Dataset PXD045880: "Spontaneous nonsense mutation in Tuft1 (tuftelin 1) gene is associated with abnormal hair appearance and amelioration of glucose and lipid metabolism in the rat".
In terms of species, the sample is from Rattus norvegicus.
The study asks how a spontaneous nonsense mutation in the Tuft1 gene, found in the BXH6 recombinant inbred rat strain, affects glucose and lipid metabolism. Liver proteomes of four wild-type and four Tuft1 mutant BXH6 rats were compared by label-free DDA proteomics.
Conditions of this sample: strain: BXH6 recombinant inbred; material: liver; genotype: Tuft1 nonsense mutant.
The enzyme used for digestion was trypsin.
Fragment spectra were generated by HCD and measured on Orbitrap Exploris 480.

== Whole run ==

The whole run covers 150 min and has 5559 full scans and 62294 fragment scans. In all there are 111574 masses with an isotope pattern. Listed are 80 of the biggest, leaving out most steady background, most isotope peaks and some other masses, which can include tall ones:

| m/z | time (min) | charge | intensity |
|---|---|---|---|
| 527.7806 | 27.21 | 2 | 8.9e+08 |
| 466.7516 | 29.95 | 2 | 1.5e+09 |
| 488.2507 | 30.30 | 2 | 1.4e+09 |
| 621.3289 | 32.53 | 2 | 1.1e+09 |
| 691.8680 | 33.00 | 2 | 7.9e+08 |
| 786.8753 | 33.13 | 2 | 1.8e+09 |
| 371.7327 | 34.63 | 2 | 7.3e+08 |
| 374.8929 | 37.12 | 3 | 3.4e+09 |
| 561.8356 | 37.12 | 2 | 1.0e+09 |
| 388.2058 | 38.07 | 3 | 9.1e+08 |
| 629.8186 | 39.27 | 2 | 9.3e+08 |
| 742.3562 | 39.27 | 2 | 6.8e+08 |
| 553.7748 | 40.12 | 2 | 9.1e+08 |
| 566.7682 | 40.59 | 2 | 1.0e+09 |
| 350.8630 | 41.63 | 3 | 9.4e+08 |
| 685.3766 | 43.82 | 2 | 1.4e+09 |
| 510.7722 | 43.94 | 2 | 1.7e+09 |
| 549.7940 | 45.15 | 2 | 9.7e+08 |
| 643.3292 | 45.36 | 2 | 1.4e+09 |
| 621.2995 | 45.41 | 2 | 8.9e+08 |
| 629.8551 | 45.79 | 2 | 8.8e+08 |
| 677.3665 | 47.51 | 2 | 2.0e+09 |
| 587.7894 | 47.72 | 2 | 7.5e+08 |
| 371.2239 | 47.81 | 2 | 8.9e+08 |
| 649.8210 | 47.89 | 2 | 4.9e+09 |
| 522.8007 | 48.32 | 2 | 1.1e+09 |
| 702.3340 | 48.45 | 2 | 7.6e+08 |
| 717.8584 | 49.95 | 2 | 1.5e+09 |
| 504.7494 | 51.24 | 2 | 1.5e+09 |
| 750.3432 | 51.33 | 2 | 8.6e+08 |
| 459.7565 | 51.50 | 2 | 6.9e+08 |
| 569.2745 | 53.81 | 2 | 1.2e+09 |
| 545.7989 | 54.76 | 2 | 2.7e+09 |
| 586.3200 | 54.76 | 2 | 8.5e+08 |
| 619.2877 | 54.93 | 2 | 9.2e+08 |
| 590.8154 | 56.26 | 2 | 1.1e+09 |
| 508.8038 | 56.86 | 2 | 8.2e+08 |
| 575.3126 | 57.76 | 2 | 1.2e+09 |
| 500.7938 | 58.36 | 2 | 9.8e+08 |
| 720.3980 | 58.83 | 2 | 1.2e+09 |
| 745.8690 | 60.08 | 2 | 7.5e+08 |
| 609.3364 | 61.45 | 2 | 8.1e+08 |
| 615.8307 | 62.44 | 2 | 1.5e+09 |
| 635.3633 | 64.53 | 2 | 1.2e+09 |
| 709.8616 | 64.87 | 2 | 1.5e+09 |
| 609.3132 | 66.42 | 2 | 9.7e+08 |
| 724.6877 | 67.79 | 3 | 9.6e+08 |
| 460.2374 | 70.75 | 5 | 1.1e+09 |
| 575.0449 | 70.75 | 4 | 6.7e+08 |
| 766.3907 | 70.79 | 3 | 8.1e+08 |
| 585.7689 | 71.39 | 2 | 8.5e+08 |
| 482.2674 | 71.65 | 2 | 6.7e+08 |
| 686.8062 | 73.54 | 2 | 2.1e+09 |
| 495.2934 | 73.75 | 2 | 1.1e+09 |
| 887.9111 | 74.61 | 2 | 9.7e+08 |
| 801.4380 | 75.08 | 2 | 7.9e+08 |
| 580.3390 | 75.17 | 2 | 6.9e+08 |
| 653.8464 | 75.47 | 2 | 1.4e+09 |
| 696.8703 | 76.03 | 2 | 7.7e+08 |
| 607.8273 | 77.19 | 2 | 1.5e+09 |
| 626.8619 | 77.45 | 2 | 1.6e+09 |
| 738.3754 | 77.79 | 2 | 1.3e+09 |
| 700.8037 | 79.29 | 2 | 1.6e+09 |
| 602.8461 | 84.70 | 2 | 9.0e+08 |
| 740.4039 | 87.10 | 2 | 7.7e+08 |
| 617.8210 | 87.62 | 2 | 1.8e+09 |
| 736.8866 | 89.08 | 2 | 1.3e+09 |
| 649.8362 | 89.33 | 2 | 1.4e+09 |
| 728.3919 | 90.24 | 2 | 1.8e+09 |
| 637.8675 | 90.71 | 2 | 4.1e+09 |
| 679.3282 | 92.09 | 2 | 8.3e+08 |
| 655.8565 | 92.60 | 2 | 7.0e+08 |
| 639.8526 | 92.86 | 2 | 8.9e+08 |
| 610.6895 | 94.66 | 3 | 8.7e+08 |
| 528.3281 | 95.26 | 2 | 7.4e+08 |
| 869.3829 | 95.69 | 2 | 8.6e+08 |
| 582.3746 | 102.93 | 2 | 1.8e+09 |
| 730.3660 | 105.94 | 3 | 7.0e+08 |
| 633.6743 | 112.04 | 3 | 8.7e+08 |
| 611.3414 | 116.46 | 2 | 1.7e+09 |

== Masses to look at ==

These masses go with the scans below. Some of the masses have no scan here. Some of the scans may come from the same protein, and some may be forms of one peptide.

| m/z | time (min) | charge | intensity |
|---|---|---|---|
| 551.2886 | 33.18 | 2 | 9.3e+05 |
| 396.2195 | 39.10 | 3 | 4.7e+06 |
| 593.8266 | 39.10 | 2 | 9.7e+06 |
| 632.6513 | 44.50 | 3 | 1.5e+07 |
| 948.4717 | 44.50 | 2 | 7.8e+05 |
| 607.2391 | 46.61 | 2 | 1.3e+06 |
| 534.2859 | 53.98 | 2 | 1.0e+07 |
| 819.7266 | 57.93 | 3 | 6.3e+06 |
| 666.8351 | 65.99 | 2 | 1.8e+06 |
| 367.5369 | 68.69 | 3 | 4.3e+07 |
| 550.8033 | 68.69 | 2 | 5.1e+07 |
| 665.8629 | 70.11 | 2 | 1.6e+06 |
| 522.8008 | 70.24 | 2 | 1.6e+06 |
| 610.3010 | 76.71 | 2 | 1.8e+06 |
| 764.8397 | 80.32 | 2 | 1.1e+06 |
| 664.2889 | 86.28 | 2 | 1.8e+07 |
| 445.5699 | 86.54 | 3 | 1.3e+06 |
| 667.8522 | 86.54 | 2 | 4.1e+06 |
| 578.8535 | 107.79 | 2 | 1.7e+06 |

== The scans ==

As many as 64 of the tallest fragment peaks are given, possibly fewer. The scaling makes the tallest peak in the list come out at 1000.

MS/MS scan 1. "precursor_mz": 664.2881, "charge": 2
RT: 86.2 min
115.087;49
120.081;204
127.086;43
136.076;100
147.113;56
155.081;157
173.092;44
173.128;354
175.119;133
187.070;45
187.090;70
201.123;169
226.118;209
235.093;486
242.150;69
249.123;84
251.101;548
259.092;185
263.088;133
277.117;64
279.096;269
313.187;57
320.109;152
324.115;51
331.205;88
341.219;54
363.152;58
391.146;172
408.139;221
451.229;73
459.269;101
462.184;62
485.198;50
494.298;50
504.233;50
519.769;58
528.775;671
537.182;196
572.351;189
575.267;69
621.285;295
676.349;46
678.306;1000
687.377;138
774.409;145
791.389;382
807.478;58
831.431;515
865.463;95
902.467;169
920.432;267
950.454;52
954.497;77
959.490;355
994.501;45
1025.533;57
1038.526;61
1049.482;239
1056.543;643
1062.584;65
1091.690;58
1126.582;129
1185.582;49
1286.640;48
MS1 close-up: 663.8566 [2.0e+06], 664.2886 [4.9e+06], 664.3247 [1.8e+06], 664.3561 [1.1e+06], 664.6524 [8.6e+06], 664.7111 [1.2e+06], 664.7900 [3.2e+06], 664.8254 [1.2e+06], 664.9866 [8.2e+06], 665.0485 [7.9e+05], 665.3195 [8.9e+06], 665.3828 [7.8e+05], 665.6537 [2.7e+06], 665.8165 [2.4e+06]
Fragment annotation:
175.119 → y1 +R
324.115 → y2 +C[Methylthio]
621.285 → y5 +PSI
678.306 → y6 +G
791.389 → y7 +I
920.432 → y8 +E
1049.482 → y9 +E
279.096 → b2 +DY
408.139 → b3 +E
537.182 → b4 +E
251.101 → a2
136.076 → Y immonium
Best candidate: DYEEIGPSIC[Methylthio]R (99%)
Source protein: Actin-related protein 3 (Actr3, Q4V7C7)
Further peaks fit a co-eluting peptide: TVTAM[Oxidation]DVVYALK, charge 2, m/z 663.86; its peaks: y1 147.113, b2 201.123, y4 494.298, y8 954.497, y9 1025.533, y10 1126.582

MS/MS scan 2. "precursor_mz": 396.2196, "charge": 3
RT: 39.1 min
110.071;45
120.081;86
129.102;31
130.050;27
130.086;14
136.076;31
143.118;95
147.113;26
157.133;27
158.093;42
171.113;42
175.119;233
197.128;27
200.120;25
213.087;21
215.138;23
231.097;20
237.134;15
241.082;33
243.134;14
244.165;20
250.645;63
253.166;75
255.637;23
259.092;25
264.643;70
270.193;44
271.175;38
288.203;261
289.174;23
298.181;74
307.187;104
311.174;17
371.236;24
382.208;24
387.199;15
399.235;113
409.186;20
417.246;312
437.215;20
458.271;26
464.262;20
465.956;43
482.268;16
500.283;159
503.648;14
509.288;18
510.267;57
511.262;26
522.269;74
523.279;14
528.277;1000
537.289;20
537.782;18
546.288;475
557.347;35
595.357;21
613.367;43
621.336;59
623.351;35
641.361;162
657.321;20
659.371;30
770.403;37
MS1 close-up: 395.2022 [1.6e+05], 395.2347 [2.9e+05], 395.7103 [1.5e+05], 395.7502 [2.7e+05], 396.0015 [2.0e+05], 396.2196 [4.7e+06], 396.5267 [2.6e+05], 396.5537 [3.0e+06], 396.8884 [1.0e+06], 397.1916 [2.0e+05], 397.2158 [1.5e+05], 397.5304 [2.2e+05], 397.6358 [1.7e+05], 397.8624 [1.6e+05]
Fragment annotation:
175.119 → y1 +R
288.203 → y2 +L
417.246 → y3 +E
546.288 → y4 +E
659.371 → y5 +I
270.193 → b2 +LR
399.235 → b3 +E
200.120 → b3 2+
528.277 → b4 +E
264.643 → b4 2+
641.361 → b5 +I
770.403 → b6 +E
158.093 → y1-NH3
271.175 → y2-NH3
253.166 → b2-NH3
382.208 → b3-NH3
510.267 → b4-H2O
255.637 → b4-H2O 2+
623.351 → b5-H2O
371.236 → a3
500.283 → a4
613.367 → a5
215.138 → int. EI-CO
231.097 → int. EE-CO
241.082 → int. EE-H2O
243.134 → int. EI
259.092 → int. EE
Best candidate: LREEIEELR (99%)
Source protein: General vesicular transport factor p115 (Uso1, P41542)

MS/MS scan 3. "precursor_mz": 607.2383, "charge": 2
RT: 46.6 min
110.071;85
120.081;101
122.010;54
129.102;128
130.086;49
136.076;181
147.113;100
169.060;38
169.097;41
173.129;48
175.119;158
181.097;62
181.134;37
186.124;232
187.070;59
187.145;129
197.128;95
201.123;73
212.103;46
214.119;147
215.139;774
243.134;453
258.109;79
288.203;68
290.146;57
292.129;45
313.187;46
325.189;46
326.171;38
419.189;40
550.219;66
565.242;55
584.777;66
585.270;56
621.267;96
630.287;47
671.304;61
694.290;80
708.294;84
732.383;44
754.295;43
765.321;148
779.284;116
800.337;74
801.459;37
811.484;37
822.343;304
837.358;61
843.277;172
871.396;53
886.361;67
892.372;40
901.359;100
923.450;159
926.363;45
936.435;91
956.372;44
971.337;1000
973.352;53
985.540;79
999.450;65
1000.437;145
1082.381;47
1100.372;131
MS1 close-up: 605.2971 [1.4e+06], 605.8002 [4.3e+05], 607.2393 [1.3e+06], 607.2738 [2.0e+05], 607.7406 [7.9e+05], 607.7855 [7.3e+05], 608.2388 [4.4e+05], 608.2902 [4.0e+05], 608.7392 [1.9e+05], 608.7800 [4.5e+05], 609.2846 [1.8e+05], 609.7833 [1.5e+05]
Fragment annotation:
175.119 → y1 +R
290.146 → y2 +D
419.189 → y3 +E
621.267 → y5 +AM
708.294 → y6 +S
765.321 → y7 +G
822.343 → y8 +G
971.337 → y9 +C[Methylthio]
1100.372 → y10 +E
243.134 → b2 +LE
215.139 → a2
Best candidate: LEC[Methylthio]GGSAMEDR (99%)
Source protein: Retinaldehyde dehydrogenase 3 (Aldh1a3, Q8K4D8)

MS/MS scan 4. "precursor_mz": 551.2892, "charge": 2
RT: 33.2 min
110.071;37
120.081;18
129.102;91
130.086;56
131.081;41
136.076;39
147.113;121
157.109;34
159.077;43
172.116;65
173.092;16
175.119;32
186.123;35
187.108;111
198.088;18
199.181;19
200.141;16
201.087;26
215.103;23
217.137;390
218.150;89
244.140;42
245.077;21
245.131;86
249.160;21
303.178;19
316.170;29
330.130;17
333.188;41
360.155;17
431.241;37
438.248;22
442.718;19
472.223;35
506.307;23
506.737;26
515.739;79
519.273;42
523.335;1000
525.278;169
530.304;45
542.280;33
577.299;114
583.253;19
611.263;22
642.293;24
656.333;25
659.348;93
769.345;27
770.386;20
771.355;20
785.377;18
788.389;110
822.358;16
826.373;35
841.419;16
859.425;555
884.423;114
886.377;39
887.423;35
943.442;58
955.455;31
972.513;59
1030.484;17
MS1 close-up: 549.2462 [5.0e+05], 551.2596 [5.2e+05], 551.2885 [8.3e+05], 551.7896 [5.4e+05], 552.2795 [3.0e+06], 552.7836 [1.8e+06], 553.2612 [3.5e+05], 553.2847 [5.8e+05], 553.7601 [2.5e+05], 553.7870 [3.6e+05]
Fragment annotation:
147.113 → y1 +K
218.150 → y2 +A
577.299 → y5 +PFD
525.278 → b5
884.423 → b8 +PFD
442.718 → b8 2+
955.455 → b9 +A
129.102 → y1-H2O
130.086 → y1-NH3
200.141 → y2-H2O
542.280 → parent-H2O 2+
120.081 → F immonium
Best candidate: RPVGDPFDAK (90%)
Source protein: Retinaldehyde dehydrogenase 3 (Aldh1a3, Q8K4D8)

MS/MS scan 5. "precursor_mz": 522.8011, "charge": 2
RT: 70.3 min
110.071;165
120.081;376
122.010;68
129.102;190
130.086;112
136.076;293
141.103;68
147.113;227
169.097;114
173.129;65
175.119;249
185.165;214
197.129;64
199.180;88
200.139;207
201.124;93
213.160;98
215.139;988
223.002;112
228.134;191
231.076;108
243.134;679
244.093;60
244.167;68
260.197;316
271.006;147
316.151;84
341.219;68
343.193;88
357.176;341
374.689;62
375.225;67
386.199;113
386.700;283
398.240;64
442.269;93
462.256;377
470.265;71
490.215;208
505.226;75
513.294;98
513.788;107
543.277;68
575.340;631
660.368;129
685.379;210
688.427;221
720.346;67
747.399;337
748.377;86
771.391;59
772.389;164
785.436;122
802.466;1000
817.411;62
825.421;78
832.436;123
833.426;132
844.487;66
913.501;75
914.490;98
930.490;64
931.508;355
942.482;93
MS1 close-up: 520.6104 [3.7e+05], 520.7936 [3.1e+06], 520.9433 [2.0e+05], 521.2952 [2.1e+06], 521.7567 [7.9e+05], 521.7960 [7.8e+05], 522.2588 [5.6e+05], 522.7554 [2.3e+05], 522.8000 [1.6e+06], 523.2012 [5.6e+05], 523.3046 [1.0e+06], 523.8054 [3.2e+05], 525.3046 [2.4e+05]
Fragment annotation:
147.113 → y1 +K
260.197 → y2 +L
375.225 → y3 +D
462.256 → y4 +S
575.340 → y5 +I
688.427 → y6 +I
802.466 → y7 +N
931.508 → y8 +E
243.134 → b2 +LE
357.176 → b3 +N
470.265 → b4 +I
129.102 → y1-H2O
130.086 → y1-NH3
785.436 → y7-NH3
913.501 → y8-H2O
914.490 → y8-NH3
215.139 → a2
442.269 → a4
173.129 → int. IS-CO
200.139 → int. NI-CO
201.124 → int. IS
228.134 → int. NI
244.093 → int. EN
316.151 → int. ISD
341.219 → int. NII
Best candidate: LENIISDLK (99%)
Source protein: Vacuolar protein sorting 13 homolog A (Vps13a, A0A8I6A4A2)

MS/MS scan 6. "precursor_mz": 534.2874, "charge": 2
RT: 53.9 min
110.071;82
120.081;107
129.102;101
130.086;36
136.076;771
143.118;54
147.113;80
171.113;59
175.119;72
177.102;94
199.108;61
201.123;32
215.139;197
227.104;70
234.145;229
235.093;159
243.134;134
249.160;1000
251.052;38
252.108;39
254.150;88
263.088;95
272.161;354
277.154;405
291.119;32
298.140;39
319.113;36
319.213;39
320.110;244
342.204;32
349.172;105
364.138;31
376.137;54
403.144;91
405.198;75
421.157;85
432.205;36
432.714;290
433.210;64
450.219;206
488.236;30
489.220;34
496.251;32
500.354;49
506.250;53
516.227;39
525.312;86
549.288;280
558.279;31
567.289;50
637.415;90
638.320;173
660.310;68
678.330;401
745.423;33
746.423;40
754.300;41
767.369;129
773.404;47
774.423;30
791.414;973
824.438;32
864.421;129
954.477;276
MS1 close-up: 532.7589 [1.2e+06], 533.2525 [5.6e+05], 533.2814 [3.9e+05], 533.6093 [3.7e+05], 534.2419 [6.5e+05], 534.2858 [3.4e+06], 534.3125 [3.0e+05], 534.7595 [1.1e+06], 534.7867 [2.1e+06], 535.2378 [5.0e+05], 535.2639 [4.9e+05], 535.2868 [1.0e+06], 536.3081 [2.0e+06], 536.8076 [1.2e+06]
Fragment annotation:
147.113 → y1 +K
234.145 → y2 +S
349.172 → y3 +D
450.219 → y4 +T
549.288 → y5 +V
678.330 → y6 +E
791.414 → y7 +L
954.477 → y8 +Y
277.154 → b2 +LY
129.102 → y1-H2O
130.086 → y1-NH3
432.205 → y4-H2O
773.404 → y7-H2O
249.160 → a2
201.123 → int. VT
215.139 → int. LE-CO
243.134 → int. LE
342.204 → int. LEV
136.076 → Y immonium
Best candidate: LYLEVTDSK (99%)
Source protein: General vesicular transport factor p115 (Uso1, P41542)

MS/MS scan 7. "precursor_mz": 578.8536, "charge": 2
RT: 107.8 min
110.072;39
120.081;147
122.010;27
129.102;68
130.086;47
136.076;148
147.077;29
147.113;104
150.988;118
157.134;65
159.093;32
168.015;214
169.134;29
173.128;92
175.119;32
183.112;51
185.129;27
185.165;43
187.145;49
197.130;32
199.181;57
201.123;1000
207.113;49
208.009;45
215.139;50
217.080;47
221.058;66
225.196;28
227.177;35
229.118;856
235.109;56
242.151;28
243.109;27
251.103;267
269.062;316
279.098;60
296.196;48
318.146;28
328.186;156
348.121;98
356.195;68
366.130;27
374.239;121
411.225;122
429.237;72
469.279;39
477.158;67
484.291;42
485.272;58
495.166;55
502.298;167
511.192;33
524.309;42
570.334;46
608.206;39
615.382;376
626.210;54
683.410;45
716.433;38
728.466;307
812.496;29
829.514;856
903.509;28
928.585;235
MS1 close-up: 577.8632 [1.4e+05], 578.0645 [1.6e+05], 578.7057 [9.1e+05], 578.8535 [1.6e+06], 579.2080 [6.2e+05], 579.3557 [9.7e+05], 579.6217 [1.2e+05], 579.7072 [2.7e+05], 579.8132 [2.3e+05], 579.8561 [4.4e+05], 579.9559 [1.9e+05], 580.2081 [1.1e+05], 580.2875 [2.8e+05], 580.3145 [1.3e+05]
Fragment annotation:
147.113 → y1 +K
374.239 → y3 +NI
502.298 → y4 +Q
615.382 → y5 +I
728.466 → y6 +L
829.514 → y7 +T
928.585 → y8 +V
229.118 → b2 +DL
328.186 → b3 +V
429.237 → b4 +T
129.102 → y1-H2O
130.086 → y1-NH3
484.291 → y4-H2O
485.272 → y4-NH3
411.225 → b4-H2O
524.309 → b5-H2O
201.123 → a2
570.334 → parent-NH3 2+
187.145 → int. TL-CO
197.130 → int. TL-H2O
199.181 → int. LI-CO
215.139 → int. TL
227.177 → int. LI
242.151 → int. IQ
243.109 → int. QN
356.195 → int. IQN
469.279 → int. LIQN
Best candidate: DLVTLIQNIK (99%)
Source protein: Receptor-type tyrosine-protein phosphatase C (Ptprc, P04157)

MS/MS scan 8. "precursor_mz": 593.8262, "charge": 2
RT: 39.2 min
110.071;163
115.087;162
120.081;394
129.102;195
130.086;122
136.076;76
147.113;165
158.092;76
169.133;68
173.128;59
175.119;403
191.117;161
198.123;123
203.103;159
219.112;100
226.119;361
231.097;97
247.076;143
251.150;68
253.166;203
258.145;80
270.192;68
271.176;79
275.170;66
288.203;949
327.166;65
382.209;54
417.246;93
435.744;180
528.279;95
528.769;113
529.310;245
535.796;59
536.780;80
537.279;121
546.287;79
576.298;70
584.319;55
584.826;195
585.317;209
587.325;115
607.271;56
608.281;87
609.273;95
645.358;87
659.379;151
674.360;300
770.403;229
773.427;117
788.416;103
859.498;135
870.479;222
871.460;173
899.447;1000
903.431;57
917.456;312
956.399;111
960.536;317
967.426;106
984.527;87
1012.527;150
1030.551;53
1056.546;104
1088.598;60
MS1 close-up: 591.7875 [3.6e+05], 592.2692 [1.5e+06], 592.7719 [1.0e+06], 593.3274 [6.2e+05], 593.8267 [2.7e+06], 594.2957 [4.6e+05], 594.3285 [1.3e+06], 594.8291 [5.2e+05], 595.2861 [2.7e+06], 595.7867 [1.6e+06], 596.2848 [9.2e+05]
Same neutral mass as scan 2, in a different charge state and at about the same time. Shared peaks include scan 2's b2, b4, b6, y1, y2, y3 and y4.
Fragment annotation:
175.119 → y1 +R
288.203 → y2 +L
417.246 → y3 +E
546.287 → y4 +E
788.416 → y6 +EI
917.456 → y7 +E
537.279 → y8 2+ +R
270.192 → b2 +LR
528.279 → b4 +EE
770.403 → b6 +IE
899.447 → b7 +E
1012.527 → b8 +L
158.092 → y1-NH3
271.176 → y2-NH3
528.769 → y8-NH3 2+
253.166 → b2-NH3
382.209 → b3-NH3
584.826 → parent-H2O 2+
585.317 → parent-NH3 2+
Best candidate: LREEIEELR (99%)
Source protein: General vesicular transport factor p115 (Uso1, P41542)

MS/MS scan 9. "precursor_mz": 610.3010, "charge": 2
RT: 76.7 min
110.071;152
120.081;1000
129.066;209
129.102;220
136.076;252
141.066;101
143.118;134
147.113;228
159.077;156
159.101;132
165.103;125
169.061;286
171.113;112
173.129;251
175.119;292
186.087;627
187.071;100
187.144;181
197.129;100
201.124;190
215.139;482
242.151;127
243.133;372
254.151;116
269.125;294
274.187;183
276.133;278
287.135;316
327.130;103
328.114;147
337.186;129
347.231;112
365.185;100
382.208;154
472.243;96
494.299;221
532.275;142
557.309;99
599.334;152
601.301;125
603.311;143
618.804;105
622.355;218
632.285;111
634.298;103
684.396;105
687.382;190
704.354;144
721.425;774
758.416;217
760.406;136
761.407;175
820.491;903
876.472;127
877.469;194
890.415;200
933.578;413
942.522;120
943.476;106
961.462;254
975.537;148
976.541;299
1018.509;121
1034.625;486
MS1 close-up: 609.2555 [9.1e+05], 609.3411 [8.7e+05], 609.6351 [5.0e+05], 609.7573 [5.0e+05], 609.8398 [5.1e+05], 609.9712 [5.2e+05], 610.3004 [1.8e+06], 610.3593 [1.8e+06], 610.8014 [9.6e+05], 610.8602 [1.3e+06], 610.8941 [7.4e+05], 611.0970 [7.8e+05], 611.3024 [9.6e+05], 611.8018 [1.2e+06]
Fragment annotation:
175.119 → y1 +R
274.187 → y2 +V
687.382 → y6
758.416 → y7 +A
Best candidate: QC[Methylthio]ALAALNDVR (90%)
Source protein: 6-phosphofructo-2-kinase/fructose-2,6-bisphosphatase 4 (Pfkfb4, P25114)
Further peaks fit a co-eluting peptide: GQTLVVQFTVK, charge 2, m/z 610.36; its peaks: y1 147.113, b2 186.087, b3 287.135, y3 347.231, y4 494.299, y5 622.355, y6 721.425, y7 820.491, y8 933.578, y9 1034.625

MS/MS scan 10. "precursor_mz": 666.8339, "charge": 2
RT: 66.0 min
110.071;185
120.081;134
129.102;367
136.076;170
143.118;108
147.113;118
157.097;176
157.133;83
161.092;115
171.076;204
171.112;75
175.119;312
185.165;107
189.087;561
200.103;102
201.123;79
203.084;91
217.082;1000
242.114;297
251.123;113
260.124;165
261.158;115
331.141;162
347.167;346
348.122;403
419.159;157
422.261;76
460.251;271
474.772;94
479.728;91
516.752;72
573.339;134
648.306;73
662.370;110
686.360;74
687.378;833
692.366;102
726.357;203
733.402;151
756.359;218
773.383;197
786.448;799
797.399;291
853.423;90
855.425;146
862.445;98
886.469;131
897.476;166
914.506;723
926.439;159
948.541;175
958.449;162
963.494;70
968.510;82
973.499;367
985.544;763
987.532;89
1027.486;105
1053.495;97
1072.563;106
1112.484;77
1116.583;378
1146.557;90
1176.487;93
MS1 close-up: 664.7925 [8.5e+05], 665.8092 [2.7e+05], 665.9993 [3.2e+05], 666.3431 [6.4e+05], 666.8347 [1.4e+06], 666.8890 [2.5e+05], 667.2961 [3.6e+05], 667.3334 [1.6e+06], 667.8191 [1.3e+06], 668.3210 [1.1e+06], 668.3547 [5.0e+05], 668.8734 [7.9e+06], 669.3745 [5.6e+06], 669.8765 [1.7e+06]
Fragment annotation:
175.119 → y1 +R
347.167 → y3 +GD
460.251 → y4 +L
573.339 → y5 +L
687.378 → y6 +N
786.448 → y7 +V
914.506 → y8 +Q
985.544 → y9 +A
1116.583 → y10 +M
217.082 → b2 +SE
348.122 → b3 +M
419.159 → b4 +A
897.476 → y8-NH3
968.510 → y9-NH3
189.087 → a2
143.118 → int. LG-CO
171.112 → int. LG
200.103 → int. AQ
203.084 → int. MA
331.141 → int. MAQ
Best candidate: SEMAQVNLLGDR (99%)
Source protein: Peptide-N(4)-(N-acetyl-beta-glucosaminyl)asparagine amidase (Ngly1, Q5XI55)

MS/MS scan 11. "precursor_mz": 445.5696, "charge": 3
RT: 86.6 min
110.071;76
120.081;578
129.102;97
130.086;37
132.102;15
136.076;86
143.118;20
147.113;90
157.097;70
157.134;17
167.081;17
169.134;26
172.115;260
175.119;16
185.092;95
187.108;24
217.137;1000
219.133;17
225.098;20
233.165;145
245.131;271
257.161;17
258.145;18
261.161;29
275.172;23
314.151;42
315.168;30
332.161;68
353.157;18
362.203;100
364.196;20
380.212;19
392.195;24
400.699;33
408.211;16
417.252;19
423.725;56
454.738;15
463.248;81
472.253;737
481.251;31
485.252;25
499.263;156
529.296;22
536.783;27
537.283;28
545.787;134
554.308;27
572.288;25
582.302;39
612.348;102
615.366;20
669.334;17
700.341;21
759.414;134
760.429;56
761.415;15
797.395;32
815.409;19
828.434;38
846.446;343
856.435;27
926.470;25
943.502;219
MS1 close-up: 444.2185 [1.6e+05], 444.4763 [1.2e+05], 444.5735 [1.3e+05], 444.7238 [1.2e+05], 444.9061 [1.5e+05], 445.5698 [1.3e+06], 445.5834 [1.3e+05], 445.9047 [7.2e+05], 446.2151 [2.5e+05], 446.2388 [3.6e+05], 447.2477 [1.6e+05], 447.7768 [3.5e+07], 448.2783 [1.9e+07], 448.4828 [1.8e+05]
Fragment annotation:
147.113 → y1 +K
846.446 → y7
423.725 → y7 2+
943.502 → y8 +P
472.253 → y8 2+
545.787 → y9 2+ +F
245.131 → b2 +ML
392.195 → b3 +F
537.283 → b9 2+
129.102 → y1-H2O
130.086 → y1-NH3
572.288 → y5-NH3
828.434 → y7-H2O
926.470 → y8-NH3
463.248 → y8-H2O 2+
536.783 → y9-H2O 2+
217.137 → a2
364.196 → a3
120.081 → F immonium
Best candidate: MLFPEKLDVDK (90%)
Source protein: a variant or close relative of Unconventional myosin-Ie (Myo1e, Q63356)

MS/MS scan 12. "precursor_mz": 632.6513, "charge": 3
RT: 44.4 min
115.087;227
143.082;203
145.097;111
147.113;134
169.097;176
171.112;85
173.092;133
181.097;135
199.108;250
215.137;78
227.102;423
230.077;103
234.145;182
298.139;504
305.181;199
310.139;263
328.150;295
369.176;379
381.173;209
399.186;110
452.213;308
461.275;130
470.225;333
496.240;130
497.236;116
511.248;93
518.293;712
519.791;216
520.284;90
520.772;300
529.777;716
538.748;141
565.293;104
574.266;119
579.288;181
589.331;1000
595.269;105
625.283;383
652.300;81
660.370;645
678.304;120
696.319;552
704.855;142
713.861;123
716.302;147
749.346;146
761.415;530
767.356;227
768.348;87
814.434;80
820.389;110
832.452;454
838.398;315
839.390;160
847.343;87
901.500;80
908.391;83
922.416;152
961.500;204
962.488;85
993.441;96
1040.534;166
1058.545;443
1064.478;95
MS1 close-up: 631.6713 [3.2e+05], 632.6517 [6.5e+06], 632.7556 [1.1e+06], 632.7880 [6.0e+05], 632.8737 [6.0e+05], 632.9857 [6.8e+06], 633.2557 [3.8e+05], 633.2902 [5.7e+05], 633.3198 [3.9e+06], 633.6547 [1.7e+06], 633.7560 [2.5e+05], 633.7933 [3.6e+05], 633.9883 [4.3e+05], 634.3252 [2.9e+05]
Fragment annotation:
147.113 → y1 +K
234.145 → y2 +S
305.181 → y3 +A
461.275 → y5 +GV
518.293 → y6 +G
589.331 → y7 +A
660.370 → y8 +A
761.415 → y9 +T
832.452 → y10 +A
961.500 → y11 +E
1058.545 → y12 +P
529.777 → y12 2+
565.293 → y13 2+ +A
713.861 → y16 2+ +PAE
143.082 → b2 +AA
470.225 → b5 +PTE
767.356 → b8 +PAE
838.398 → b9 +A
1064.478 → b11 +PE
814.434 → y10-H2O
1040.534 → y12-H2O
520.772 → y12-H2O 2+
704.855 → y16-H2O 2+
452.213 → b5-H2O
749.346 → b8-H2O
820.389 → b9-H2O
115.087 → a2
145.097 → int. AT-CO
169.097 → int. AP
171.112 → int. VA
173.092 → int. AT
181.097 → int. PT-H2O
199.108 → int. PT
227.102 → int. EP
298.139 → int. EPA
310.139 → int. PTE-H2O
328.150 → int. PTE
369.176 → int. PAEA
399.186 → int. APTE
496.240 → int. PTEPA
595.269 → int. PAEAPE
625.283 → int. PTEPAE
Best candidate: AAPTEPAEAPEATAAGGVASK (99%)
Source protein: Triokinase/FMN cyclase (Tkfc, Q4KLZ6)

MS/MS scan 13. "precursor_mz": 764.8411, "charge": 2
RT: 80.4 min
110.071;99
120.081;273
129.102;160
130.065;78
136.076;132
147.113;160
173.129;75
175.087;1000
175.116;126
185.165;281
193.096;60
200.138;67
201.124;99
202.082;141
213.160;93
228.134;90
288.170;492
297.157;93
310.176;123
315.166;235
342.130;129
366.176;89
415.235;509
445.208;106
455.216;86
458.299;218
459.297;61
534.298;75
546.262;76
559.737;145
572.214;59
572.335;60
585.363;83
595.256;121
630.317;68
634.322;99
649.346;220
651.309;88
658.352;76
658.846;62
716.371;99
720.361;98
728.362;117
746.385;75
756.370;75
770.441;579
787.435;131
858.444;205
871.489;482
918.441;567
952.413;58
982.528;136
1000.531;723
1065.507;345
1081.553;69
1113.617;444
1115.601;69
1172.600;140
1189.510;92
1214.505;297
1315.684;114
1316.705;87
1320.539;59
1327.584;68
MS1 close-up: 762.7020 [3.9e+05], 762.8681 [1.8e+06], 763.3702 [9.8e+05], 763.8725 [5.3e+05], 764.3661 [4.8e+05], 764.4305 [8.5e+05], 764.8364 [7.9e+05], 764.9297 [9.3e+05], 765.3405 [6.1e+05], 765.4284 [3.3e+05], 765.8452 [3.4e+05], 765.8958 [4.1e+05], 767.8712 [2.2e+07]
Fragment annotation:
147.113 → y1 +K
918.441 → y8
1065.507 → y9 +F
1214.505 → y10 +C[Methylthio]
1327.584 → y11 +L
202.082 → b2 +NS
315.166 → b3 +L
129.102 → y1-H2O
297.157 → b3-H2O
120.081 → F immonium
Best candidate: NSLC[Methylthio]FPEDTEISK (90%)
Source protein: Rho-associated protein kinase 2 (Rock2, Q62868)

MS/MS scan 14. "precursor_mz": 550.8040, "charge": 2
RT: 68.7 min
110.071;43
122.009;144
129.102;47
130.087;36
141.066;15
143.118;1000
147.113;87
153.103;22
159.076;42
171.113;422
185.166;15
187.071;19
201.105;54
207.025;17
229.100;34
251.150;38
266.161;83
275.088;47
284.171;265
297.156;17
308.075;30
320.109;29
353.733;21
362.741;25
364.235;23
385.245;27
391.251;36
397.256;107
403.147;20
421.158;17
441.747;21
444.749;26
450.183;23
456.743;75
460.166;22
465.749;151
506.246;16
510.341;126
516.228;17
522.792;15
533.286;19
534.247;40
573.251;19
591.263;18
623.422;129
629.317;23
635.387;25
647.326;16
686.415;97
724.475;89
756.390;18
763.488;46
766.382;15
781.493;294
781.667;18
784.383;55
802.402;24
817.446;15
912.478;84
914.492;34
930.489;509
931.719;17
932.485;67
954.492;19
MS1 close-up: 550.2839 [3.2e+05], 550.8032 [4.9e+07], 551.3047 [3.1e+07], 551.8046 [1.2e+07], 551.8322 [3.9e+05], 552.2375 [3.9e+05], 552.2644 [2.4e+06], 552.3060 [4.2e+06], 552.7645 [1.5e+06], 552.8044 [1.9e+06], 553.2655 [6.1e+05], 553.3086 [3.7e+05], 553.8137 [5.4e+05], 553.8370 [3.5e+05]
Fragment annotation:
147.113 → y1 +K
284.171 → y2 +H
397.256 → y3 +I
510.341 → y4 +L
623.422 → y5 +I
724.475 → y6 +T
362.741 → y6 2+
781.493 → y7 +G
391.251 → y7 2+
930.489 → y8 +C[Methylthio]
465.749 → y8 2+
171.113 → b2 +GL
320.109 → b3 +C[Methylthio]
591.263 → b6 +GTI
954.492 → b9 +LIH
129.102 → y1-H2O
130.087 → y1-NH3
266.161 → y2-H2O
353.733 → y6-H2O 2+
763.488 → y7-H2O
912.478 → y8-H2O
456.743 → y8-H2O 2+
153.103 → b2-H2O
460.166 → b5-H2O
573.251 → b6-H2O
143.118 → a2
141.066 → int. GT-H2O
159.076 → int. GT
207.025 → int. C[Methylthio]G
251.150 → int. IH
308.075 → int. C[Methylthio]GT
364.235 → int. LIH
385.245 → int. GTIL
421.158 → int. LC[Methylthio]GT
110.071 → H immonium
Best candidate: GLC[Methylthio]GTILIHK (99%)
Source protein: Triokinase/FMN cyclase (Tkfc, Q4KLZ6)

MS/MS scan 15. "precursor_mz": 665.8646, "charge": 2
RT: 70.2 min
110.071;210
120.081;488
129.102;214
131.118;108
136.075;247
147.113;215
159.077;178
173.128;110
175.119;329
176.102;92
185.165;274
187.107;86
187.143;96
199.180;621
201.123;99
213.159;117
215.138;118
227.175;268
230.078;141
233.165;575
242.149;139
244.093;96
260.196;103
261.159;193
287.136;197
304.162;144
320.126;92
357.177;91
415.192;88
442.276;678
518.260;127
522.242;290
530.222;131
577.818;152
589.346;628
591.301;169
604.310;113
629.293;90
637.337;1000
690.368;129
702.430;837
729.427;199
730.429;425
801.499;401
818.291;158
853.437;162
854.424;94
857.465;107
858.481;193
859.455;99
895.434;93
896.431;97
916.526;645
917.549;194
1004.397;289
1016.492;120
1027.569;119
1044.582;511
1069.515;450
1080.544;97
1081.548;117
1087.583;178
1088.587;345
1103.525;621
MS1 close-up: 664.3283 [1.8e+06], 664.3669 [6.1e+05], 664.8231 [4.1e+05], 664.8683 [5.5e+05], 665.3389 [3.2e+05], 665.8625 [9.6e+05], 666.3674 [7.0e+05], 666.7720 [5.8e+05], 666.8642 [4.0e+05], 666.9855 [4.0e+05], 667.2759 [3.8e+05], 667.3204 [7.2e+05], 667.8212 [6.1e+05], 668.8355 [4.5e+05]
Fragment annotation:
175.119 → y1 +R
442.276 → y4 +PVA
589.346 → y5 +F
702.430 → y6 +L
801.499 → y7 +V
916.526 → y8 +D
1044.582 → y9 +Q
159.077 → b2 +TG
287.136 → b3 +Q
415.192 → b4 +Q
530.222 → b5 +D
629.293 → b6 +V
1027.569 → y9-NH3
577.818 → y10-H2O 2+
120.081 → F immonium
Best candidate: TGQQDVLFPVAR (99%)
Source protein: Alanine--tRNA ligase, mitochondrial (Aars2, D3ZX08)

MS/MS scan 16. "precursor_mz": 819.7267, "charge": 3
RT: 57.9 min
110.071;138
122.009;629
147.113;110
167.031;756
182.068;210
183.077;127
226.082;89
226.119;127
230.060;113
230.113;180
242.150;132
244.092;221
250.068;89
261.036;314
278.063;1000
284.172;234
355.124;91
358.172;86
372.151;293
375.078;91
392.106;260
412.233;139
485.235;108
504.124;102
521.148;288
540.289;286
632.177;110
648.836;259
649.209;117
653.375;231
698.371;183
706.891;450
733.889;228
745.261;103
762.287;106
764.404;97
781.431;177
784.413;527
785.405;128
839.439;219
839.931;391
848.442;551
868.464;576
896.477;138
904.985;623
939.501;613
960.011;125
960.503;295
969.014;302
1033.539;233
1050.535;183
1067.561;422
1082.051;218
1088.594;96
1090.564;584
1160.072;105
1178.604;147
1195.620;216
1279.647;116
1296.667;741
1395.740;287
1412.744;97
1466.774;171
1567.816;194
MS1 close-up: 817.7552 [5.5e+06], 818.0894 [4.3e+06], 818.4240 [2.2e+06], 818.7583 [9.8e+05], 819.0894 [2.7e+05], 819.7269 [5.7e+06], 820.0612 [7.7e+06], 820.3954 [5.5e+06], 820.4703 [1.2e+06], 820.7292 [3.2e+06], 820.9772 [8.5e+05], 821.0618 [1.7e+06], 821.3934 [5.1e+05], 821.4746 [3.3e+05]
Fragment annotation:
147.113 → y1 +K
284.172 → y2 +H
412.233 → y3 +Q
540.289 → y4 +Q
653.375 → y5 +I
781.431 → y6 +Q
868.464 → y7 +S
939.501 → y8 +A
1067.561 → y9 +Q
1195.620 → y10 +Q
1296.667 → y11 +T
648.836 → y11 2+
1395.740 → y12 +V
698.371 → y12 2+
1466.774 → y13 +A
733.889 → y13 2+
1567.816 → y14 +T
784.413 → y14 2+
848.442 → y15 2+ +Q
904.985 → y16 2+ +L
969.014 → y17 2+ +Q
1033.539 → y18 2+ +E
1090.564 → y19 2+ +N
278.063 → b2 +C[Methylthio]Q
392.106 → b3 +N
521.148 → b4 +E
649.209 → b5 +Q
762.287 → b6 +L
764.404 → y6-NH3
1050.535 → y9-NH3
1279.647 → y11-NH3
839.439 → y15-H2O 2+
839.931 → y15-NH3 2+
896.477 → y16-NH3 2+
960.011 → y17-H2O 2+
960.503 → y17-NH3 2+
1082.051 → y19-NH3 2+
261.036 → b2-NH3
375.078 → b3-NH3
504.124 → b4-NH3
632.177 → b5-NH3
745.261 → b6-NH3
122.009 → a1
250.068 → a2
226.082 → int. NE-H2O
230.113 → int. QT
242.150 → int. QL
244.092 → int. NE
358.172 → int. TQQ
372.151 → int. QNE
485.235 → int. NEQL
110.071 → H immonium
Best candidate: C[Methylthio]QNEQLQTAVTQQASQIQQHK (99%)
Source protein: General vesicular transport factor p115 (Uso1, P41542)

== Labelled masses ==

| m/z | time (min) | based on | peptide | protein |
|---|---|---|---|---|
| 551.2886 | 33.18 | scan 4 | RPVGDPFDAK | Aldh1a3 |
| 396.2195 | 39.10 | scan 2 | LREEIEELR | Uso1 |
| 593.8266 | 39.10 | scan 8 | LREEIEELR | Uso1 |
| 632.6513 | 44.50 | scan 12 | AAPTEPAEAPEATAAGGVASK | Tkfc |
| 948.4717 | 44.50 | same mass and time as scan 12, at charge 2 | AAPTEPAEAPEATAAGGVASK | Tkfc |
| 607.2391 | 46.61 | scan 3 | LEC[Methylthio]GGSAMEDR | Aldh1a3 |
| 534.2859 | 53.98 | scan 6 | LYLEVTDSK | Uso1 |
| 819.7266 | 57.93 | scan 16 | C[Methylthio]QNEQLQTAVTQQASQIQQHK | Uso1 |
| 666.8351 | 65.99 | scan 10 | SEMAQVNLLGDR | Ngly1 |
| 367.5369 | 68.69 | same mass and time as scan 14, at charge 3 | GLC[Methylthio]GTILIHK | Tkfc |
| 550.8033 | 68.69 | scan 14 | GLC[Methylthio]GTILIHK | Tkfc |
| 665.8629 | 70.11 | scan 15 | TGQQDVLFPVAR | Aars2 |
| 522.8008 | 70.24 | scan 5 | LENIISDLK | Vps13a |
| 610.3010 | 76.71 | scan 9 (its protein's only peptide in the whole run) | QC[Methylthio]ALAALNDVR | Pfkfb4 (rests on one peptide) |
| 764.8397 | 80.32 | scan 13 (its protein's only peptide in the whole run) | NSLC[Methylthio]FPEDTEISK | Rock2 (rests on one peptide) |
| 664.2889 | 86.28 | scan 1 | DYEEIGPSIC[Methylthio]R | Actr3 |
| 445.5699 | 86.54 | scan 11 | MLFPEKLDVDK | a variant or close relative of Myo1e |
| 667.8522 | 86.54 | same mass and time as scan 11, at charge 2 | MLFPEKLDVDK | a variant or close relative of Myo1e |
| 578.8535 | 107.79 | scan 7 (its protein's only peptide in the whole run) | DLVTLIQNIK | Ptprc (rests on one peptide) |

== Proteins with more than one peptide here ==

- Scans 2, 6, 8 and 16: 3 peptides of General vesicular transport factor p115 (Uso1, P41542). These scans cover residues 678-698, 735-743 and 895-903 of its 959 residues.
- Scans 3 and 4: 2 peptides of Retinaldehyde dehydrogenase 3 (Aldh1a3, Q8K4D8). These scans cover residues 341-350 and 379-389 of its 512 residues.
- Scans 12 and 14: 2 peptides of Triokinase/FMN cyclase (Tkfc, Q4KLZ6). These scans cover residues 153-162 and 352-372 of its 578 residues.